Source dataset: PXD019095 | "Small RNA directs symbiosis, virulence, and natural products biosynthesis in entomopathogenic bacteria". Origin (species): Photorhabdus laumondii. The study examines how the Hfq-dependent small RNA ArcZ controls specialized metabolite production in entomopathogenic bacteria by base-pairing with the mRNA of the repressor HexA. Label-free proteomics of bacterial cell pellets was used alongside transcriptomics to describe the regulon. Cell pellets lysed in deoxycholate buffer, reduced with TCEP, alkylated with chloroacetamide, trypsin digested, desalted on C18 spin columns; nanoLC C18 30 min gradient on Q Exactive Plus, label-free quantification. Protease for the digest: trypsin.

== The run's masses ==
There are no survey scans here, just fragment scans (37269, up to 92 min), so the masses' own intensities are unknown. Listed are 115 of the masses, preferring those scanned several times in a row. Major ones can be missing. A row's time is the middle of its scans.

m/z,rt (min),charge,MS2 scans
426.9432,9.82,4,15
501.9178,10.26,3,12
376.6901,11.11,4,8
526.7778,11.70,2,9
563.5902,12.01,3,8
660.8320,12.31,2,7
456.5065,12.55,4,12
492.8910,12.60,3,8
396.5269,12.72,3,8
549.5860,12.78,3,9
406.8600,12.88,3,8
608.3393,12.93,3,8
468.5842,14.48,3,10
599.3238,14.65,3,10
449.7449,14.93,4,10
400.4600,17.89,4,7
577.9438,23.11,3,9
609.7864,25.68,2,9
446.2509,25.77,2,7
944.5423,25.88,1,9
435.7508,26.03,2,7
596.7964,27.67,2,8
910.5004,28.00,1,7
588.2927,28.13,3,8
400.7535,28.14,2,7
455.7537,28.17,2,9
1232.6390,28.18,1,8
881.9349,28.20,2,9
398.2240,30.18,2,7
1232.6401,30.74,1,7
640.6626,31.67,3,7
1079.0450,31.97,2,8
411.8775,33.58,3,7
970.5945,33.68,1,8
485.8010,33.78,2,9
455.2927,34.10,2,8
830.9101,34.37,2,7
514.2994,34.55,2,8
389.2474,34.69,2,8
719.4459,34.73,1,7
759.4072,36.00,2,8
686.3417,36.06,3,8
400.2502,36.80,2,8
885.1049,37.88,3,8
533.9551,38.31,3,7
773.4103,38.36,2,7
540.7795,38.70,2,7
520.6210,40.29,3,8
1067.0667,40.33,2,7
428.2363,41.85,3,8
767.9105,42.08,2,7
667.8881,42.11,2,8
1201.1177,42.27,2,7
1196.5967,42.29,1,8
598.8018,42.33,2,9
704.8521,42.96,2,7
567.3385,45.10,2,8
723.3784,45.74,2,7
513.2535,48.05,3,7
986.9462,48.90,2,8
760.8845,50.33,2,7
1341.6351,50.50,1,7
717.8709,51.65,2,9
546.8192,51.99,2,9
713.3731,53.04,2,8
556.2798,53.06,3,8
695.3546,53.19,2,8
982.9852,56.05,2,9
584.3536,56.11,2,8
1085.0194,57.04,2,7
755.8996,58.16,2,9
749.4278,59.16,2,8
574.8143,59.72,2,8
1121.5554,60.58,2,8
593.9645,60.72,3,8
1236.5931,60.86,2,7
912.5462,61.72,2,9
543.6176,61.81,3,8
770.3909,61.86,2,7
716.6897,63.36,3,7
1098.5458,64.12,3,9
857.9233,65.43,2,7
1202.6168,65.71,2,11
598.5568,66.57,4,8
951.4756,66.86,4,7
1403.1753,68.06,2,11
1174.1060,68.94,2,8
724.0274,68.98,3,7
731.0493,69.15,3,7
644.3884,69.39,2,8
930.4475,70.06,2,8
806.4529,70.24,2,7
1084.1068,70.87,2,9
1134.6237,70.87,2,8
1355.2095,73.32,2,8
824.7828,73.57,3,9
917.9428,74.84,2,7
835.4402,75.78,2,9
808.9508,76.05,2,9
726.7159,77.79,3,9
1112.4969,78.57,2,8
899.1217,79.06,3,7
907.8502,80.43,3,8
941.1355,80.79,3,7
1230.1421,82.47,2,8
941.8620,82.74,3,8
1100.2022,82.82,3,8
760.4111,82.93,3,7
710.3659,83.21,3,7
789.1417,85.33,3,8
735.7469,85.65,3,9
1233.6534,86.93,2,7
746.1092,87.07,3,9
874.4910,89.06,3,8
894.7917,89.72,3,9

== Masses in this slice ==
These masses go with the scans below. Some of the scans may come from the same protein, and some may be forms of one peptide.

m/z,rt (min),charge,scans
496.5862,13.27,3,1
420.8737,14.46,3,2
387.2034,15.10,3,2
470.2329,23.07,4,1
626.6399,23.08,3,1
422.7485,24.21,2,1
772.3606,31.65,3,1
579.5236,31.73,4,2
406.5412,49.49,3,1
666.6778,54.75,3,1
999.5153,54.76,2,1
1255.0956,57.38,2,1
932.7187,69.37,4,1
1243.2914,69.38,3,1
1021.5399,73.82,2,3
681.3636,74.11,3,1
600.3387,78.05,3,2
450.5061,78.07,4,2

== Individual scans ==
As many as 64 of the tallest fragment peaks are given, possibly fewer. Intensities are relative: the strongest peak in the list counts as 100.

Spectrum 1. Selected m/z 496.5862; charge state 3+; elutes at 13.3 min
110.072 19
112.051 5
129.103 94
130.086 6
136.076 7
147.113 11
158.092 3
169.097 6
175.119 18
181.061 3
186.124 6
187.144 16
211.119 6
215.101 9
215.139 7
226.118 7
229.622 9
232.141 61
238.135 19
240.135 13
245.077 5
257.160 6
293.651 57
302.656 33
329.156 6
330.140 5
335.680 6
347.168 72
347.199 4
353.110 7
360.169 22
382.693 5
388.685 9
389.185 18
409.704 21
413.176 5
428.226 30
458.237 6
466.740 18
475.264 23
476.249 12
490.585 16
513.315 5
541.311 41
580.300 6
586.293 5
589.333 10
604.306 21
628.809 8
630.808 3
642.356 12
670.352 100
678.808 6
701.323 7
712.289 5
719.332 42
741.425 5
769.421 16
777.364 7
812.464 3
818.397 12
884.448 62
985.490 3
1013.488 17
Hits:
- ARAEIEVDEKN[Deamidated]GR (confidence 0.99)
Peak labels: y1 175.119; y2 232.141; y3 347.168; y4 475.264; y4^2+ 238.135; y5 604.306; y5^2+ 302.656; y6 719.332; y6^2+ 360.169; y7 818.397; y7^2+ 409.704; y11^2+ 630.808; b4 428.226; b5 541.311; b6 670.352; b6^2+ 335.680; b7 769.421; b8 884.448; b9 1013.488; b11^2+ 628.809; y1-NH3 158.092; y3-H2O 329.156; y3-NH3 330.140; y4-NH3 458.237; y4-NH3^2+ 229.622; y5-H2O 586.293; y5-H2O^2+ 293.651; y6-H2O 701.323; b2-NH3 211.119; a5 513.315; a6 642.356; a7 741.425; a9 985.490; precursor-H2O^3+ 490.585; internal VD 215.101; internal DE 245.077

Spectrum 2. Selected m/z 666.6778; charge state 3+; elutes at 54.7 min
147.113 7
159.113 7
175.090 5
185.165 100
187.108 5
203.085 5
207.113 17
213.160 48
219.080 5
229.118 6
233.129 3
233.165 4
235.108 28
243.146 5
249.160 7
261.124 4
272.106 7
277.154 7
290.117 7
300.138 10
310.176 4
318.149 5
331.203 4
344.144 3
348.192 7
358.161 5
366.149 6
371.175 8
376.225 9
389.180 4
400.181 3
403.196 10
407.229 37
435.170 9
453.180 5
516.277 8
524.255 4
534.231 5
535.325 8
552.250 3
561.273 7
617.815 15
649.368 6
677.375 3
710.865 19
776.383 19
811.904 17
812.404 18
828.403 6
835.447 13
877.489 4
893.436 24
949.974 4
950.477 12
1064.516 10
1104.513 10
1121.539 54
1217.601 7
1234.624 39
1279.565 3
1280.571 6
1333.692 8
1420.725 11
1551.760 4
Hits:
- VLYAMSVLGNDWNKPYK (confidence 0.99)
Peak labels: y1 147.113; y2 310.176; y3 407.229; y4 535.325; y5 649.368; y6 835.447; y7 950.477; y8 1064.516; y9 1121.539; y9^2+ 561.273; y10 1234.624; y10^2+ 617.815; y11 1333.692; y12 1420.725; y12^2+ 710.865; y13 1551.760; y13^2+ 776.383; y14^2+ 811.904; y15^2+ 893.436; y16^2+ 949.974; b2 213.160; b3 376.225; b8 877.489; y9-NH3 1104.513; y10-NH3 1217.601; a2 185.165; internal SV-CO 159.113; internal AM-CO 175.090; internal SV 187.108; internal AM 203.085; internal YA-CO 207.113; internal MS 219.080; internal PY-CO 233.129; internal YA 235.108; internal NK 243.146; internal LY-CO 249.160; internal PY 261.124; internal AMS-H2O 272.106; internal LY 277.154; internal AMS 290.117; internal MSV-H2O 300.138; internal MSV 318.149; internal LYA 348.192; internal YAM 366.149; internal AMSV 389.180; internal LGND 400.181; internal YAMS 453.180; y14^2+ 13C 812.404

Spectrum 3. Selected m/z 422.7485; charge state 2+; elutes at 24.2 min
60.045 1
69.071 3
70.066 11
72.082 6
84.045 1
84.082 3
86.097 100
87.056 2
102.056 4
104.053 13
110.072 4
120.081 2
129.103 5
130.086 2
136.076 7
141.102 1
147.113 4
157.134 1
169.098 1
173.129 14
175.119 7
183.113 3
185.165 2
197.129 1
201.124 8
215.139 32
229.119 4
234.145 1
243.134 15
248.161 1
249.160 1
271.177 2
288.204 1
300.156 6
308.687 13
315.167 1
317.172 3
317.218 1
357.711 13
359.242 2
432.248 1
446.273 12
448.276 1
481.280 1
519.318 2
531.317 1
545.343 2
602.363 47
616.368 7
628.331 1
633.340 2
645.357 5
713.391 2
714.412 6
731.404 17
Hits:
- IEGVSALR (confidence 0.99)
Peak labels: y1 175.119; y2 288.204; y3 359.242; y4 446.273; y5 545.343; y6 602.363; y7 731.404; b2 243.134; b3 300.156; y2-NH3 271.177; y7-H2O 713.391; a2 215.139; internal GVSA 315.167; imm S 60.045; imm V 72.082; imm E-H2O 84.045; imm L/I 86.097; imm E 102.056

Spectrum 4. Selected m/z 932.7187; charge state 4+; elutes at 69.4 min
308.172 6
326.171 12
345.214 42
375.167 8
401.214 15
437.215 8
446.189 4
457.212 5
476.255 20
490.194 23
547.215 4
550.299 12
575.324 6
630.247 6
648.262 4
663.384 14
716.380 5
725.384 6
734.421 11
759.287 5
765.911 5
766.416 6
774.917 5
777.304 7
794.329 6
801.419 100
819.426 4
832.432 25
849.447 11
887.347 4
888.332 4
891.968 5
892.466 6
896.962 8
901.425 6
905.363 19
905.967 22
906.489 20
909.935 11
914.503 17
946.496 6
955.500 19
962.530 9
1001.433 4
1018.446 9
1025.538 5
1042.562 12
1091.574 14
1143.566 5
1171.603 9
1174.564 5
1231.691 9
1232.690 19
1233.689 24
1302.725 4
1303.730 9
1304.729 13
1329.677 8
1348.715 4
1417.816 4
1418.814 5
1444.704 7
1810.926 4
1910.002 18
Hits:
- VAHELLADLEKETVDFVPNYDGTEQIPEVMPTK (confidence 0.99)
Peak labels: y3 345.214; y4 476.255; y5 575.324; y7 801.419; y7^2+ 401.214; y8 914.503; y9 1042.562; y10 1171.603; y12 1329.677; y13 1444.704; y16^2+ 909.935; b3 308.172; b4 437.215; b5 550.299; b6 663.384; b7 734.421; b8 849.447; b9 962.530; b10 1091.574; b12 1348.715; b13^2+ 725.384; b14^2+ 774.917; b15^2+ 832.432; b16 1810.926; b16^2+ 905.967; b17 1910.002; b17^2+ 955.500; y9-NH3 1025.538; y16-NH3^2+ 901.425; b13-H2O^2+ 716.380; b14-H2O^2+ 765.911; b16-H2O^2+ 896.962; b17-H2O^2+ 946.496; internal PEV 326.171; internal PNY 375.167; internal PEVM 457.212; internal PNYD 490.194; internal PNYDG 547.215; internal PNYDGT 648.262; b14-H2O^2+ 13C 766.416

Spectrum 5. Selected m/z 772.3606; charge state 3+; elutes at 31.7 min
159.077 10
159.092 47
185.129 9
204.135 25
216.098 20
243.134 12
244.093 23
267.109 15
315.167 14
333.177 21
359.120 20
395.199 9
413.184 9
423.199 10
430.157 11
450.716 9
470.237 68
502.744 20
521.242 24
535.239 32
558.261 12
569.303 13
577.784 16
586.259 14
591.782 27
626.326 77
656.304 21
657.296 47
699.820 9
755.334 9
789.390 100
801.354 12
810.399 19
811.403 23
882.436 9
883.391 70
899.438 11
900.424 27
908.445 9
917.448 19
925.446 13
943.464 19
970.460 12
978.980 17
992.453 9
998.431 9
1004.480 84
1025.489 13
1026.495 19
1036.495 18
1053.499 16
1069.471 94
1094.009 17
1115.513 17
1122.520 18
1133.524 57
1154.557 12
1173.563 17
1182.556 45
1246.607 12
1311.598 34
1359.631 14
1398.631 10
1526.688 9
Hits:
- AGDDAARPEWLESQYGVHEGK (confidence 0.99)
Peak labels: y2 204.135; y3 333.177; y4 470.237; y5 569.303; y6 626.326; y7 789.390; y7^2+ 395.199; y8 917.448; y9 1004.480; y9^2+ 502.744; y10 1133.524; y11 1246.607; y16^2+ 943.464; y17^2+ 978.980; y18^2+ 1036.495; y19^2+ 1094.009; y20^2+ 1122.520; b3 244.093; b4 359.120; b5 430.157; b7 657.296; b9 883.391; b10 1069.471; b10^2+ 535.239; b11 1182.556; b11^2+ 591.782; b12 1311.598; b12^2+ 656.304; b13 1398.631; b13^2+ 699.820; b14 1526.688; y3-H2O 315.167; y8-H2O 899.438; y8-NH3 900.424; y8-NH3^2+ 450.716; y10-H2O 1115.513; y10-H2O^2+ 558.261; b14-NH3^2+ 755.334; a3 216.098; a11 1154.557; internal LE 243.134; internal HE 267.109; internal PEW 413.184; internal GVHE 423.199; imm W 159.092

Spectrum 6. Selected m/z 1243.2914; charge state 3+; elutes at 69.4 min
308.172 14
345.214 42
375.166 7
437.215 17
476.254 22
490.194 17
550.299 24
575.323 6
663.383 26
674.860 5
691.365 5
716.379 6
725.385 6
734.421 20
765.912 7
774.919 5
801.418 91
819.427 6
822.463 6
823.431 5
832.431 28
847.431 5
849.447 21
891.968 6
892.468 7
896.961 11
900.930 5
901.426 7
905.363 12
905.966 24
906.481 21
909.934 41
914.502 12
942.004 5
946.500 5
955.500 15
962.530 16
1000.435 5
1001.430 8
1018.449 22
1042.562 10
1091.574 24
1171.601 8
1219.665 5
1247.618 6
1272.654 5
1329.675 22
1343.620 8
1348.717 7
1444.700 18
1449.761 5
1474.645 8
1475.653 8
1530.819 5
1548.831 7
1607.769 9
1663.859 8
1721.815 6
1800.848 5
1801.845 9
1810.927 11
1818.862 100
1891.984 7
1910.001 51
The same neutral mass as scan 4, in a different charge state and at about the same time. Shared peaks include scan 4's y5, y7, y8, y9, y10, y12, y13 and y16^2+.
Hits:
- VAHELLADLEKETVDFVPNYDGTEQIPEVMPTK (confidence 0.99)
Peak labels: y3 345.214; y4 476.254; y5 575.323; y7 801.418; y8 914.502; y9 1042.562; y10 1171.601; y11 1272.654; y12 1329.675; y13 1444.700; y14 1607.769; y15 1721.815; y16 1818.862; y16^2+ 909.934; b3 308.172; b4 437.215; b5 550.299; b6 663.383; b7 734.421; b8 849.447; b9 962.530; b10 1091.574; b11 1219.665; b12 1348.717; b12^2+ 674.860; b13 1449.761; b13^2+ 725.385; b14 1548.831; b14^2+ 774.919; b15 1663.859; b15^2+ 832.431; b16 1810.927; b16^2+ 905.966; b17 1910.001; b17^2+ 955.500; y16-H2O 1800.848; y16-NH3 1801.845; y16-H2O^2+ 900.930; y16-NH3^2+ 901.426; b13-H2O^2+ 716.379; b14-H2O 1530.819; b14-H2O^2+ 765.912; b15-H2O^2+ 823.431; b16-H2O^2+ 896.961; b17-H2O 1891.984; b17-H2O^2+ 946.500; internal PNY 375.166; internal PNYD 490.194; b16^2+ 13C 906.481

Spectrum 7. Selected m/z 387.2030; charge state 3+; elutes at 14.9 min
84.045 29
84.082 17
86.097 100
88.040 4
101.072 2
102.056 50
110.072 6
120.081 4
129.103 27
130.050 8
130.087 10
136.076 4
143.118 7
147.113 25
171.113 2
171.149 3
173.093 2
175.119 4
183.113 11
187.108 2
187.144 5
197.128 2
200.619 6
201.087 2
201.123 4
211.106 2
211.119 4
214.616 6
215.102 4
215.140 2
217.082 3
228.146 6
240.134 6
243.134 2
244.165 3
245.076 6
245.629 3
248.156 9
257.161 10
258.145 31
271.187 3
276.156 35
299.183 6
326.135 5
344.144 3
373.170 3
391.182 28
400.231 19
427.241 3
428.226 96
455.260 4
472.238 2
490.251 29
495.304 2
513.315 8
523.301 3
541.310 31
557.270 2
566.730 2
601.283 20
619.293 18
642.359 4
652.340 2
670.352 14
Relative to scan 1, the neutral mass is about 328.15 Da lighter. Shared peaks include scan 1's b4, b5 and b6. Shifted by that mass, divided by the ion's charge: scan 1's y4 to 147.113 (y1 here), y5 to 276.156 (y2 here), y6 to 391.182 (y3 here), y7 to 490.251 (y4 here), y7^2+ to 245.629 (y4^2+ here).
Hits:
- ARAEIEVDEK (confidence 0.99)
Peak labels: y1 147.113; y2 276.156; y3 391.182; y4 490.251; y4^2+ 245.629; y5 619.293; b2 228.146; b3 299.183; b4 428.226; b4^2+ 214.616; b5 541.310; b6 670.352; y1-H2O 129.103; y1-NH3 130.087; y2-H2O 258.145; y3-H2O 373.170; y4-H2O 472.238; y5-H2O 601.283; b2-NH3 211.119; b5-H2O 523.301; b6-H2O 652.340; a3 271.187; a4 400.231; a5 513.315; a6 642.359; internal AE-CO 173.093; internal VD-CO 187.108; internal AE 201.087; internal VD 215.102; internal EI-CO 215.140; internal DE-CO 217.082; internal EI 243.134; internal DE 245.076; internal EVD-H2O 326.135; internal EVD 344.144; imm E-H2O 84.045; imm K-NH3 84.082; imm L/I 86.097; imm D 88.040; imm E 102.056

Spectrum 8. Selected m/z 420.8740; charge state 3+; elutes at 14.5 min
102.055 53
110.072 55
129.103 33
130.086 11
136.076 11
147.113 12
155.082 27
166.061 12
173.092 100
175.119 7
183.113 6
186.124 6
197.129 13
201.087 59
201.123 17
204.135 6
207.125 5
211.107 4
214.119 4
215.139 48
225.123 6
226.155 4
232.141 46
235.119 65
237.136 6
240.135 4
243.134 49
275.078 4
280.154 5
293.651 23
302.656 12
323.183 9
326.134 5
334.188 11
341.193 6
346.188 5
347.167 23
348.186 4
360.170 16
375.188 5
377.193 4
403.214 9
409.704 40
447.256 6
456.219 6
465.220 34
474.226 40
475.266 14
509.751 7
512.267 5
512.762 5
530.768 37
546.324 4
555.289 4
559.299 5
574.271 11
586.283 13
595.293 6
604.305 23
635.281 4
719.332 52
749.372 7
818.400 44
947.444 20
Against scan 1, this peptide measures about 227.14 Da lighter. Shared peaks include that scan's y3, y4, y5, y5^2+, y6, y6^2+, y7 and y7^2+. Moved by the same mass: that scan's b4 to 201.087 (b2 here).
Hits:
- AEIEVDEKN[Deamidated]GR (confidence 0.99)
Peak labels: y1 175.119; y2 232.141; y3 347.167; y4 475.266; y5 604.305; y5^2+ 302.656; y6 719.332; y6^2+ 360.170; y7 818.400; y7^2+ 409.704; y8 947.444; y8^2+ 474.226; y9^2+ 530.768; y10^2+ 595.293; b2 201.087; y5-H2O^2+ 293.651; y8-H2O^2+ 465.220; a2 173.092; internal EI-CO 215.139; internal EI-H2O 225.123; internal EI 243.134; imm E 102.055

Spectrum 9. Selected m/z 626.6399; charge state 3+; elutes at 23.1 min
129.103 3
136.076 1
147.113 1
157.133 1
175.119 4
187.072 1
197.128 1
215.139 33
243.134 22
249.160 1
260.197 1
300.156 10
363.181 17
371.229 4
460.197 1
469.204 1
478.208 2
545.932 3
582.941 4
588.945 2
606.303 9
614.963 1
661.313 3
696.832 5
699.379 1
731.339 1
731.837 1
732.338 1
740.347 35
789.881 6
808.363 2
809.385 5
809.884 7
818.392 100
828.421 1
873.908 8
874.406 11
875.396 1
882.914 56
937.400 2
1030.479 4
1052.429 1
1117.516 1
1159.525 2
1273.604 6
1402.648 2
Relative to scan 3, the neutral mass is about 1033.42 Da heavier. Recurring here: scan 3's b2, b3 and y1.
Hits:
- IEGVSALRDESDKDGMR (confidence 0.99)
Peak labels: y1 175.119; y3 363.181; y4 478.208; y5 606.303; y7 808.363; y8 937.400; y8^2+ 469.204; y9 1052.429; y11^2+ 661.313; y12^2+ 696.832; y13^2+ 740.347; y14^2+ 789.881; y15^2+ 818.392; y15^3+ 545.932; y16^2+ 882.914; y16^3+ 588.945; b2 243.134; b3 300.156; y4-H2O 460.197; y13-H2O^2+ 731.339; y13-NH3^2+ 731.837; y15-H2O^2+ 809.385; y15-NH3^2+ 809.884; y16-H2O^2+ 873.908; y16-NH3^2+ 874.406; a2 215.139; internal EG 187.072; internal VSAL 371.229; y13-NH3^2+ 13C 732.338

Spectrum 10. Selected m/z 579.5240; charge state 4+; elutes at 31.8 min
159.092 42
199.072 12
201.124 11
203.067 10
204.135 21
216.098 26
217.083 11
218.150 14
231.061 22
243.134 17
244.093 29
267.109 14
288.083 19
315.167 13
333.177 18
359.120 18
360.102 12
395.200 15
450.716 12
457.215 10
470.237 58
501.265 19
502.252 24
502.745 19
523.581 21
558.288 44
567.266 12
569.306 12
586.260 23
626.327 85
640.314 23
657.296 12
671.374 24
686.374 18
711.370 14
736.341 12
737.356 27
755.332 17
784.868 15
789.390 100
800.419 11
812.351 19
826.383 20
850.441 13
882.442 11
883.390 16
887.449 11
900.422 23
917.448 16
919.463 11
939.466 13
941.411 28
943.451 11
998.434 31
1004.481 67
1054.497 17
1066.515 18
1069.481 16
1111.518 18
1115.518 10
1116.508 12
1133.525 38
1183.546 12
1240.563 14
Same neutral mass as scan 5, at another charge and at about the same time. Shared peaks include that scan's y5, y6, y7, y7^2+, y8, y9, y9^2+ and y10.
Hits:
- AGDDAARPEWLESQYGVHEGK (confidence 0.99)
Peak labels: y2 204.135; y3 333.177; y4 470.237; y5 569.306; y6 626.327; y7 789.390; y7^2+ 395.200; y8 917.448; y9 1004.481; y9^2+ 502.745; y10 1133.525; y10^2+ 567.266; b3 244.093; b4 359.120; b7 657.296; b9 883.390; b10 1069.481; y3-H2O 315.167; y8-NH3 900.422; y8-NH3^2+ 450.716; y10-H2O 1115.518; b8-H2O 736.341; b14-NH3^2+ 755.332; a3 216.098; internal ES-H2O 199.072; internal DD-CO 203.067; internal ES 217.083; internal DD 231.061; internal LE 243.134; internal HE 267.109; internal GDD 288.083; internal YGVH 457.215; imm W 159.092; y10-H2O 13C 1116.508

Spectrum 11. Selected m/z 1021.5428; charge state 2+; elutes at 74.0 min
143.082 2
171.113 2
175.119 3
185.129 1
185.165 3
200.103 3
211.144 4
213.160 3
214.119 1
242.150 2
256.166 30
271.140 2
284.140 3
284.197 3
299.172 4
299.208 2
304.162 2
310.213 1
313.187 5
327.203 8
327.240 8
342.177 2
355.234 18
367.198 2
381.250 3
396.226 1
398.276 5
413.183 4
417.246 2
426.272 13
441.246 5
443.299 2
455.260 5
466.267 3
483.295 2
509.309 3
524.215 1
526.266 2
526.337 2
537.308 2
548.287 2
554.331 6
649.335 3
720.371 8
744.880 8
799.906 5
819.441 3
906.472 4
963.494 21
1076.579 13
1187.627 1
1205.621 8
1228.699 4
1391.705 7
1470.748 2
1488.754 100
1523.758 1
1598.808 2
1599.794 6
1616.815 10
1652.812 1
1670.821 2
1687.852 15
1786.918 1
Hits:
- AALVAQPWELGSVATMLER (confidence 0.99)
Peak labels: y1 175.119; y2 304.162; y3 417.246; y4 548.287; y5 649.335; y6 720.371; y7 819.441; y8 906.472; y9 963.494; y10 1076.579; y11 1205.621; y12 1391.705; y13 1488.754; y13^2+ 744.880; y14 1616.815; y15 1687.852; y16 1786.918; b2 143.082; b3 256.166; b4 355.234; b5 426.272; b6 554.331; y13-H2O 1470.748; y14-H2O 1598.808; y14-NH3 1599.794; y14-H2O^2+ 799.906; y15-NH3 1670.821; b6-NH3 537.308; a4 327.240; a5 398.276; a6 526.337; internal VA 171.113; internal AL 185.129; internal LV-CO 185.165; internal AQ 200.103; internal LV 213.160; internal PW 284.140; internal ALV 284.197; internal VAQ 299.172; internal VAQP 396.226; internal PWE 413.183; internal PWEL 526.266

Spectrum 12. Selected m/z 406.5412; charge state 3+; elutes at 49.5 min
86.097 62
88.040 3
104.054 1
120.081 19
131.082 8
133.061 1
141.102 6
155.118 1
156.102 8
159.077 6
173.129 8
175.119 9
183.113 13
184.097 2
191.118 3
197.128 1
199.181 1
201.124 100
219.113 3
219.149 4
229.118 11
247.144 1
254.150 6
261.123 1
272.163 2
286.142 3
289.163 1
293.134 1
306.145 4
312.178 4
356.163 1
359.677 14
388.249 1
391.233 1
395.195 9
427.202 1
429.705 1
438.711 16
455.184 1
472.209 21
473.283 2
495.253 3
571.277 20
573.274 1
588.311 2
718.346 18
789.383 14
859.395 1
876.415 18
Hits:
- DIISAFVC[Carbamidomethyl]HR (confidence 0.99)
Peak labels: y1 175.119; y2 312.178; y3 472.209; y4 571.277; y4^2+ 286.142; y5 718.346; y5^2+ 359.677; y6 789.383; y6^2+ 395.195; y7 876.415; y7^2+ 438.711; y8^2+ 495.253; b2 229.118; y3-NH3 455.184; y7-NH3 859.395; y7-H2O^2+ 429.705; a1 88.040; a2 201.124; internal SA-CO 131.082; internal SA 159.077; internal AF-CO 191.118; internal AF 219.113; internal FV-CO 219.149; internal FV 247.144; internal ISA-H2O 254.150; internal ISA 272.163; internal SAF 306.145; imm L/I 86.097; imm F 120.081

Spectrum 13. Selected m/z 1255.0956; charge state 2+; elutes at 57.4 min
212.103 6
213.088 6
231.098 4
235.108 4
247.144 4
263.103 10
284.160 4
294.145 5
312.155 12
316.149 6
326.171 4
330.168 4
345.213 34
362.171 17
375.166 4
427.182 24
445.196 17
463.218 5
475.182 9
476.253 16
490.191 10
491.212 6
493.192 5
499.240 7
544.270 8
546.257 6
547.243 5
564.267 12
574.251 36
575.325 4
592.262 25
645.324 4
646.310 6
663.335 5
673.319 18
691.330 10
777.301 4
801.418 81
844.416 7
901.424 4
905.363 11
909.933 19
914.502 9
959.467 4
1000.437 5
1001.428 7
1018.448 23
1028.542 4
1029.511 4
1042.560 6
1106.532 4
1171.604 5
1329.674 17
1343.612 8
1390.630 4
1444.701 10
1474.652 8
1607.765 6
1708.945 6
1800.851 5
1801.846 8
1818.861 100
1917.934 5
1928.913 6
Against scan 4, this peptide measures about 1218.67 Da lighter. Shared peaks include scan 4's y5, y7, y8, y9, y10, y12, y13 and y16^2+. Shifted by that mass: scan 4's b16 to 592.262 (b5 here), b17 to 691.330 (b6 here).
Hits:
- ETVDFVPNYDGTEQIPEVMPTK (confidence 0.99)
Peak labels: y3 345.213; y4 476.253; y5 575.325; y7 801.418; y8 914.502; y9 1042.560; y10 1171.604; y12 1329.674; y13 1444.701; y14 1607.765; y16 1818.861; y16^2+ 909.933; y17 1917.934; y17^2+ 959.467; b2 231.098; b3 330.168; b4 445.196; b5 592.262; b6 691.330; y16-H2O 1800.851; y16-NH3 1801.846; y16-NH3^2+ 901.424; b2-H2O 213.088; b3-H2O 312.155; b4-H2O 427.182; b5-H2O 574.251; b6-H2O 673.319; a5 564.267; a6 663.335; internal PN 212.103; internal DF-CO 235.108; internal FV 247.144; internal DF 263.103; internal TVD 316.149; internal PEV 326.171; internal VDF 362.171; internal PNY 375.166; internal TVDF 463.218; internal PNYD 490.191

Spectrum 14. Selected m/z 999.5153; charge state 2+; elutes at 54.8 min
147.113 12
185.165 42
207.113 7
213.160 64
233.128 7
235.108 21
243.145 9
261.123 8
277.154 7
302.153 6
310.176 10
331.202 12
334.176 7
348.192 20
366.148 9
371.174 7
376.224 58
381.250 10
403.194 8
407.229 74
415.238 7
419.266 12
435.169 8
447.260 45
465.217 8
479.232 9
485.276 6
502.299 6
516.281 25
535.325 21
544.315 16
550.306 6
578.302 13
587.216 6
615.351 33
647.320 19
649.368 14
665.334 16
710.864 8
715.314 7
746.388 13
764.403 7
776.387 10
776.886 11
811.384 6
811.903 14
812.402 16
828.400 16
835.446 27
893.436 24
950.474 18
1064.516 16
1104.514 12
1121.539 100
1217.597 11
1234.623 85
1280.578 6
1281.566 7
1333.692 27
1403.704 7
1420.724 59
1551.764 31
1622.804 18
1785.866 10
The same neutral mass as scan 2, at another charge and at about the same time. The peaks in common include scan 2's y10, y11, y12, y12^2+, y13, y13^2+, y14^2+ and y15^2+.
Hits:
- VLYAMSVLGNDWNKPYK (confidence 0.99)
Peak labels: y1 147.113; y2 310.176; y3 407.229; y4 535.325; y5 649.368; y6 835.446; y7 950.474; y8 1064.516; y9 1121.539; y10 1234.623; y11 1333.692; y12 1420.724; y12^2+ 710.864; y13 1551.764; y13^2+ 776.387; y14 1622.804; y14^2+ 811.903; y15 1785.866; y15^2+ 893.436; b2 213.160; b3 376.224; b4 447.260; b5 578.302; b6 665.334; b7 764.403; y9-NH3 1104.514; y10-NH3 1217.597; y12-NH3 1403.704; b6-H2O 647.320; b7-H2O 746.388; a2 185.165; a4 419.266; a5 550.306; internal YA-CO 207.113; internal PY-CO 233.128; internal YA 235.108; internal NK 243.145; internal PY 261.123; internal LY 277.154; internal LYA 348.192; internal YAM 366.148; internal LYAM 479.232; y13^2+ 13C 776.886; y14^2+ 13C 812.402

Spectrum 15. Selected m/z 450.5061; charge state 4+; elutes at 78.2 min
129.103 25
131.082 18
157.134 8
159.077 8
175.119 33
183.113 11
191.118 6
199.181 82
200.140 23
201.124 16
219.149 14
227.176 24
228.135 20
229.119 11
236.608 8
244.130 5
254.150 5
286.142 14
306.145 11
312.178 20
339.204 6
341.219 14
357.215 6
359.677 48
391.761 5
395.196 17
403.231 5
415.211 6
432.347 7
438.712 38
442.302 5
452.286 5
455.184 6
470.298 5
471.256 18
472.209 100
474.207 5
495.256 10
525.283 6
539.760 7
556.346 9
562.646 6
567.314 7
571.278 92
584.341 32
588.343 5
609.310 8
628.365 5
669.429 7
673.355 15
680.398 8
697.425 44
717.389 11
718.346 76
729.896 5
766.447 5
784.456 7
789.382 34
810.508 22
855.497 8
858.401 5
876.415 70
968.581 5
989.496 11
Relative to scan 12, this peptide measures about 581.39 Da heavier. Recurring here: that scan's y4^2+, y5, y5^2+, y6, y6^2+, y7, y7^2+ and y8^2+. Shifted by that mass: scan 12's b2 to 810.508 (b7 here).
Hits:
- LLNLKDIISAFVC[Carbamidomethyl]HR (confidence 0.99)
Peak labels: y1 175.119; y2 312.178; y3 472.209; y3^2+ 236.608; y4 571.278; y4^2+ 286.142; y5 718.346; y5^2+ 359.677; y6 789.382; y6^2+ 395.196; y7 876.415; y7^2+ 438.712; y8 989.496; y8^2+ 495.256; y10^2+ 609.310; y11^2+ 673.355; y12^2+ 729.896; y14^3+ 562.646; b2 227.176; b3 341.219; b6 697.425; b7 810.508; y3-NH3 455.184; y7-H2O 858.401; b6-NH3 680.398; a2 199.181; a6 669.429; internal SA-CO 131.082; internal SA 159.077; internal IS-H2O 183.113; internal LN-CO 200.140; internal IS 201.124; internal LN 228.135; internal DI 229.119; internal KD 244.130; internal SAF 306.145; internal LKD 357.215; internal LKDI 470.298; internal NLKD 471.256

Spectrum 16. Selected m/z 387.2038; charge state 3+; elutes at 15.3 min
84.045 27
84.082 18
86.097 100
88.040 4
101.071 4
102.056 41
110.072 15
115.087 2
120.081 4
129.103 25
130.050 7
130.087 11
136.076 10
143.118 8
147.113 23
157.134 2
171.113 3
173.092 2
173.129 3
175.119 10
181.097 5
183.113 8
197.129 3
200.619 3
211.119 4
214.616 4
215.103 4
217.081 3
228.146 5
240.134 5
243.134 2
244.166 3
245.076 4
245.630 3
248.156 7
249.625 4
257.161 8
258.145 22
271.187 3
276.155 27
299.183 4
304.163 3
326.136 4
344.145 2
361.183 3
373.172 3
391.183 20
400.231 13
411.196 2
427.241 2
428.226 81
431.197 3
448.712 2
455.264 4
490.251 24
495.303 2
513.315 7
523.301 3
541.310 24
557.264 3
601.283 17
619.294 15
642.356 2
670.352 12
The same precursor as scan 7 and at about the same time. Shared peaks include scan 7's b5, b6, y1, y2, y3, y4, y4^2+ and y5.
Hits:
- ARAEIEVDEK (confidence 0.99)
Peak labels: y1 147.113; y2 276.155; y3 391.183; y4 490.251; y4^2+ 245.630; y5 619.294; b2 228.146; b3 299.183; b4 428.226; b4^2+ 214.616; b5 541.310; b6 670.352; y1-H2O 129.103; y1-NH3 130.087; y2-H2O 258.145; y3-H2O 373.172; y5-H2O 601.283; b2-NH3 211.119; b4-NH3 411.196; b5-H2O 523.301; a3 271.187; a4 400.231; a5 513.315; a6 642.356; internal VD 215.103; internal DE-CO 217.081; internal EI 243.134; internal DE 245.076; internal EVD-H2O 326.136; internal EVD 344.145; imm E-H2O 84.045; imm K-NH3 84.082; imm L/I 86.097; imm D 88.040; imm E 102.056

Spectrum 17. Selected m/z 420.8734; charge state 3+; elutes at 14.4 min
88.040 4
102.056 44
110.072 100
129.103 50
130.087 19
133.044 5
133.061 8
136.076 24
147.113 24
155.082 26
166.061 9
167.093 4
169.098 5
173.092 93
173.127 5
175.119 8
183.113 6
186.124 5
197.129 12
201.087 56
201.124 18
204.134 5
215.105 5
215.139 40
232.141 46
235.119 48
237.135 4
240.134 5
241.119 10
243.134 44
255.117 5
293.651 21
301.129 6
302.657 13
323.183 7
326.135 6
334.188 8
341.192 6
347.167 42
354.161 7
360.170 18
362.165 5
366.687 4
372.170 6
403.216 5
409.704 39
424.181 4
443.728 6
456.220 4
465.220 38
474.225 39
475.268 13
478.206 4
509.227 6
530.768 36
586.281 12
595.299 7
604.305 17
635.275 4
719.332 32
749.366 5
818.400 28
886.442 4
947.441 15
The same precursor as scan 8 and at about the same time. Recurring here: that scan's y5^2+, y6, y6^2+, y7, y7^2+, y8, y8^2+ and y9^2+.
Hits:
- AEIEVDEKN[Deamidated]GR (confidence 0.99)
Peak labels: y1 175.119; y2 232.141; y3 347.167; y5 604.305; y5^2+ 302.657; y6 719.332; y6^2+ 360.170; y7 818.400; y7^2+ 409.704; y8 947.441; y8^2+ 474.225; y9^2+ 530.768; b2 201.087; y5-H2O^2+ 293.651; y8-H2O^2+ 465.220; a2 173.092; internal VD 215.105; internal EI-CO 215.139; internal EI 243.134; imm D 88.040; imm E 102.056

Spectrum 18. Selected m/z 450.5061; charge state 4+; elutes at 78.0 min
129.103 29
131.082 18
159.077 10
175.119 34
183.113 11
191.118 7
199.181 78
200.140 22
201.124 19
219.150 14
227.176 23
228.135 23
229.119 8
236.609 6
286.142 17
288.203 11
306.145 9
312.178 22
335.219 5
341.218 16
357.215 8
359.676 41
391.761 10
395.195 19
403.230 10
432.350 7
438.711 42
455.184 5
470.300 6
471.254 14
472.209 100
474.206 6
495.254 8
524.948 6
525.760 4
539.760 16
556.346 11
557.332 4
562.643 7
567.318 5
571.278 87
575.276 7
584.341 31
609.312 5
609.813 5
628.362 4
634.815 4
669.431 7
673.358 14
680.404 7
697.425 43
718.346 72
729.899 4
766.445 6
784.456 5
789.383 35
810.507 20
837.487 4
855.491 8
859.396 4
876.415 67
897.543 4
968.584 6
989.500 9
The same precursor as scan 15 and at about the same time. The peaks in common include scan 15's y7, y7^2+, y8, y8^2+, y10^2+, y11^2+, y12^2+ and y14^3+.
Hits:
- LLNLKDIISAFVC[Carbamidomethyl]HR (confidence 0.99)
Peak labels: y1 175.119; y2 312.178; y3 472.209; y3^2+ 236.609; y4 571.278; y4^2+ 286.142; y5 718.346; y5^2+ 359.676; y6 789.383; y6^2+ 395.195; y7 876.415; y7^2+ 438.711; y8 989.500; y8^2+ 495.254; y10^2+ 609.312; y11^2+ 673.358; y12^2+ 729.899; y13^3+ 524.948; y14^3+ 562.643; b2 227.176; b3 341.218; b6 697.425; b7 810.507; y3-NH3 455.184; y7-NH3 859.396; b6-NH3 680.404; a2 199.181; a6 669.431; internal SA-CO 131.082; internal SA 159.077; internal IS-H2O 183.113; internal LN-CO 200.140; internal IS 201.124; internal LN 228.135; internal DI 229.119; internal SAF 306.145; internal LKD 357.215; internal LKDI 470.300; internal NLKD 471.254; y10^2+ 13C 609.813

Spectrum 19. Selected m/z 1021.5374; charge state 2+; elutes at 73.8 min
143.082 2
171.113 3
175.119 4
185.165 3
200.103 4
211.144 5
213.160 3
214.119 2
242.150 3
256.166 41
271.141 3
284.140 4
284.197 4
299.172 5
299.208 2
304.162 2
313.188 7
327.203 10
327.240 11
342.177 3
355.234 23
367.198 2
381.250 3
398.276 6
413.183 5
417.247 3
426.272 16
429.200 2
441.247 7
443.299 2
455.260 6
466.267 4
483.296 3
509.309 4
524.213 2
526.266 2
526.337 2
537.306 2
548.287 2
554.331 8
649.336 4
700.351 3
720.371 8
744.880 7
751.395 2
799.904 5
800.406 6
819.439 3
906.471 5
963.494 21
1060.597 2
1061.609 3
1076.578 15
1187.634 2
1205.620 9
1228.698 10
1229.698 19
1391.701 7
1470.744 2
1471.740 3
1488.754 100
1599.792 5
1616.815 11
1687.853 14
The same precursor as scan 11 and at about the same time. The peaks in common include scan 11's y9, y10, y11, y12, y13, y13^2+, y14 and y15.
Hits:
- AALVAQPWELGSVATMLER (confidence 0.99)
Peak labels: y1 175.119; y2 304.162; y3 417.247; y4 548.287; y5 649.336; y6 720.371; y7 819.439; y8 906.471; y9 963.494; y10 1076.578; y11 1205.620; y12 1391.701; y13 1488.754; y13^2+ 744.880; y14 1616.815; y15 1687.853; b2 143.082; b3 256.166; b4 355.234; b5 426.272; b6 554.331; y13-H2O 1470.744; y13-NH3 1471.740; y14-NH3 1599.792; y14-H2O^2+ 799.904; b6-NH3 537.306; a4 327.240; a5 398.276; a6 526.337; internal VA 171.113; internal LV-CO 185.165; internal AQ 200.103; internal LV 213.160; internal PW 284.140; internal ALV 284.197; internal VAQ 299.172; internal PWE 413.183; internal PWEL 526.266; y14-H2O^2+ 13C 800.406

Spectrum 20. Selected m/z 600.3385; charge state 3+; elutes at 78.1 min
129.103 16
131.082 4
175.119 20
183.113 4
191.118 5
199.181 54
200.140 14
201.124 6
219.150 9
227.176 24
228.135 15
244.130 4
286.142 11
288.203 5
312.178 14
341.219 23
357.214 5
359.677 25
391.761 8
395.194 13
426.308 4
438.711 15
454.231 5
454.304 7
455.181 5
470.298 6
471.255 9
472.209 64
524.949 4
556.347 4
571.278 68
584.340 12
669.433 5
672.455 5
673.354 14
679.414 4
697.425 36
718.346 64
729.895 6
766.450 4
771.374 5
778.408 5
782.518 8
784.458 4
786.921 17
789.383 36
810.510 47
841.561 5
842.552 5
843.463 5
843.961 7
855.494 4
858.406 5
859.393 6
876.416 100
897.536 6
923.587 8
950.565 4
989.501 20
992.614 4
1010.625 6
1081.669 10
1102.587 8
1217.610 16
The same neutral mass as scan 15, in a different charge state and at about the same time. Recurring here: that scan's y5^2+, y6, y6^2+, y7, y7^2+, y8, y11^2+ and y12^2+.
Hits:
- LLNLKDIISAFVC[Carbamidomethyl]HR (confidence 0.99)
Peak labels: y1 175.119; y2 312.178; y3 472.209; y4 571.278; y4^2+ 286.142; y5 718.346; y5^2+ 359.677; y6 789.383; y6^2+ 395.194; y7 876.416; y7^2+ 438.711; y8 989.501; y9 1102.587; y10 1217.610; y11^2+ 673.354; y12^2+ 729.895; y13^2+ 786.921; y13^3+ 524.949; y14^2+ 843.463; b2 227.176; b3 341.219; b4 454.304; b6 697.425; b7 810.510; b8 923.587; b9 1010.625; b10 1081.669; y3-NH3 455.181; y7-H2O 858.406; y7-NH3 859.393; y13-NH3^2+ 778.408; b6-H2O 679.414; b9-H2O 992.614; a2 199.181; a4 426.308; a6 669.433; a7 782.518; internal IS-H2O 183.113; internal LN-CO 200.140; internal IS 201.124; internal LN 228.135; internal KD 244.130; internal LKD 357.214; internal LKDI 470.298; internal NLKD 471.255; y14^2+ 13C 843.961

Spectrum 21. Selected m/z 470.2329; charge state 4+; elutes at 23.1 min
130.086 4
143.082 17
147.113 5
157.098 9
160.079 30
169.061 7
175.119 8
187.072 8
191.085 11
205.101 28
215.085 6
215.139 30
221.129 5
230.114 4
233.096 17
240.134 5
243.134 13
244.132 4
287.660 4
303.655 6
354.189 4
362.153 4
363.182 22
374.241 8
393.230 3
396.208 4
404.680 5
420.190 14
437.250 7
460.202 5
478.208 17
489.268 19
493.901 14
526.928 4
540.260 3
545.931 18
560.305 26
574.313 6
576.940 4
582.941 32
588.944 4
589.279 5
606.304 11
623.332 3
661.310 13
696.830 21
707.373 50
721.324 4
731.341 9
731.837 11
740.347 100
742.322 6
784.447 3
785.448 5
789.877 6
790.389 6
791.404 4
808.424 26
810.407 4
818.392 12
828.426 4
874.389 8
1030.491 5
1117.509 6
The same neutral mass as scan 9, in a different charge state and at about the same time. Shared peaks include that scan's y5, y11^2+, y12^2+, y13^2+, y14^2+, y15^2+, y15^3+ and y16^3+.
Hits:
- IEGVSALRDESDKDGMR (confidence 0.99)
Peak labels: y1 175.119; y3 363.182; y4 478.208; y5 606.304; y5^2+ 303.655; y6 721.324; y11^2+ 661.310; y12^2+ 696.830; y13^2+ 740.347; y13^3+ 493.901; y14^2+ 789.877; y14^3+ 526.928; y15^2+ 818.392; y15^3+ 545.931; y16^3+ 588.944; b2 243.134; y4-H2O 460.202; y5-NH3 589.279; y13-H2O^2+ 731.341; y13-NH3^2+ 731.837; a2 215.139; internal GV 157.098; internal EG-H2O 169.061; internal EG 187.072; internal DK 244.132; y14^2+ 13C 790.389

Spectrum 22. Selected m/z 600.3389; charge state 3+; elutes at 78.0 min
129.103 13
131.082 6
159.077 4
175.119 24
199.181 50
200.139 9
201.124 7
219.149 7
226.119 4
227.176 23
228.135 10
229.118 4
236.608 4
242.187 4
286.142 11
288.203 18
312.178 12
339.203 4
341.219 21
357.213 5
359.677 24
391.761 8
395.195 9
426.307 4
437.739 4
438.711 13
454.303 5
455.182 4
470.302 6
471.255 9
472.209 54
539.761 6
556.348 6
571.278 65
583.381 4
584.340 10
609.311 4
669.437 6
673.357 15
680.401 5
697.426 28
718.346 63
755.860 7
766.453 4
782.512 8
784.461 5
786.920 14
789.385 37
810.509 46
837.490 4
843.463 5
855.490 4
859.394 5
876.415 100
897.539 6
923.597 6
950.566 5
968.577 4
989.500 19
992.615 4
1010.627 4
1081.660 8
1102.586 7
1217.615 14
Same neutral mass as scan 15, at another charge and at about the same time. Shared peaks include that scan's y5^2+, y6, y6^2+, y7, y7^2+, y8, y10^2+ and y11^2+.
Hits:
- LLNLKDIISAFVC[Carbamidomethyl]HR (confidence 0.99)
Peak labels: y1 175.119; y2 312.178; y3 472.209; y3^2+ 236.608; y4 571.278; y4^2+ 286.142; y5 718.346; y5^2+ 359.677; y6 789.385; y6^2+ 395.195; y7 876.415; y7^2+ 438.711; y8 989.500; y9 1102.586; y10 1217.615; y10^2+ 609.311; y11^2+ 673.357; y13^2+ 786.920; y14^2+ 843.463; b2 227.176; b3 341.219; b4 454.303; b6 697.426; b7 810.509; b8 923.597; b9 1010.627; b10 1081.660; y3-NH3 455.182; y7-NH3 859.394; b6-NH3 680.401; b9-H2O 992.615; a2 199.181; a4 426.307; a6 669.437; a7 782.512; internal SA-CO 131.082; internal SA 159.077; internal LN-CO 200.139; internal IS 201.124; internal LN 228.135; internal DI 229.118; internal LK 242.187; internal LKD 357.213; internal LKDI 470.302; internal NLKD 471.255

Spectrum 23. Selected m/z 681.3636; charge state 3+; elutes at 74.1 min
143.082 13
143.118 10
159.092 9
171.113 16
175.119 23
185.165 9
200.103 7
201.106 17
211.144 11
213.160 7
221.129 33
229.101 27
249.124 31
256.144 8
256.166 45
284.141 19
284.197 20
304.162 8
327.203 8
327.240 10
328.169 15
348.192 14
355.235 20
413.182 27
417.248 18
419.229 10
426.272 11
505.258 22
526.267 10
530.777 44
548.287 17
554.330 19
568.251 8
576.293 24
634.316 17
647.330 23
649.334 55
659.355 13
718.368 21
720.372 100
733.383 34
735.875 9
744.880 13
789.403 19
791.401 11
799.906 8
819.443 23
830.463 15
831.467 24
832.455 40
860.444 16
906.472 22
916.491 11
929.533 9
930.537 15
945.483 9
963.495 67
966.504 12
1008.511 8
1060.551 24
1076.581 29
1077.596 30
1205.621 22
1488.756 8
Same neutral mass as scan 11, at another charge and at about the same time. Shared peaks include scan 11's y6, y7, y8, y9, y10, y11, y13 and y13^2+.
Hits:
- AALVAQPWELGSVATMLER (confidence 0.99)
Peak labels: y1 175.119; y2 304.162; y3 417.248; y4 548.287; y5 649.334; y6 720.372; y7 819.443; y8 906.472; y9 963.495; y10 1076.581; y11 1205.621; y13 1488.756; y13^2+ 744.880; b2 143.082; b3 256.166; b4 355.235; b5 426.272; b6 554.330; b9 966.504; y9-H2O 945.483; y13-H2O^2+ 735.875; y14-H2O^2+ 799.906; a4 327.240; internal VA-CO 143.118; internal VA 171.113; internal LV-CO 185.165; internal AQ 200.103; internal LV 213.160; internal PW-CO 256.144; internal PW 284.141; internal ALV 284.197; internal PWE 413.182; internal PWEL 526.267; imm W 159.092; y10 13C 1077.596

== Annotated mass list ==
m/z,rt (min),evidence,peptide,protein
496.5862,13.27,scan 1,ARAEIEVDEKN[Deamidated]GR,gyrA
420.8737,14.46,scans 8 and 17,AEIEVDEKN[Deamidated]GR,gyrA
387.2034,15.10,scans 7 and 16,ARAEIEVDEK,gyrA
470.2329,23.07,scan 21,IEGVSALRDESDKDGMR,gyrA
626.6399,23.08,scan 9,IEGVSALRDESDKDGMR,gyrA
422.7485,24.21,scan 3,IEGVSALR,gyrA
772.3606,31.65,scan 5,AGDDAARPEWLESQYGVHEGK,gyrA
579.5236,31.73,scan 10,AGDDAARPEWLESQYGVHEGK,gyrA
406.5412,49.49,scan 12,DIISAFVC[Carbamidomethyl]HR,gyrA
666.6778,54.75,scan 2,VLYAMSVLGNDWNKPYK,gyrA
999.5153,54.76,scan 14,VLYAMSVLGNDWNKPYK,gyrA
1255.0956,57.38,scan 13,ETVDFVPNYDGTEQIPEVMPTK,gyrA
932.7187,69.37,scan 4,VAHELLADLEKETVDFVPNYDGTEQIPEVMPTK,gyrA
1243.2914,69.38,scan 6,VAHELLADLEKETVDFVPNYDGTEQIPEVMPTK,gyrA
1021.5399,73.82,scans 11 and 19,AALVAQPWELGSVATMLER,gyrA
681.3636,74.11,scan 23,AALVAQPWELGSVATMLER,gyrA
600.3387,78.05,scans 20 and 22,LLNLKDIISAFVC[Carbamidomethyl]HR,gyrA
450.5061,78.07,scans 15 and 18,LLNLKDIISAFVC[Carbamidomethyl]HR,gyrA

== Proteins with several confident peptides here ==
- Scans 1, 2, 3, 4, 5, 6, 7, 8, 9, 10, 11, 12, 13, 14, 15, 16, 17, 18, 19, 20, 21, 22 and 23: 12 peptides of DNA gyrase subunit A (gyrA, A0A6L9JT02). These scans cover residues 48-64, 130-162, 244-256, 286-302, 344-358 and 408-447 of its 878 residues.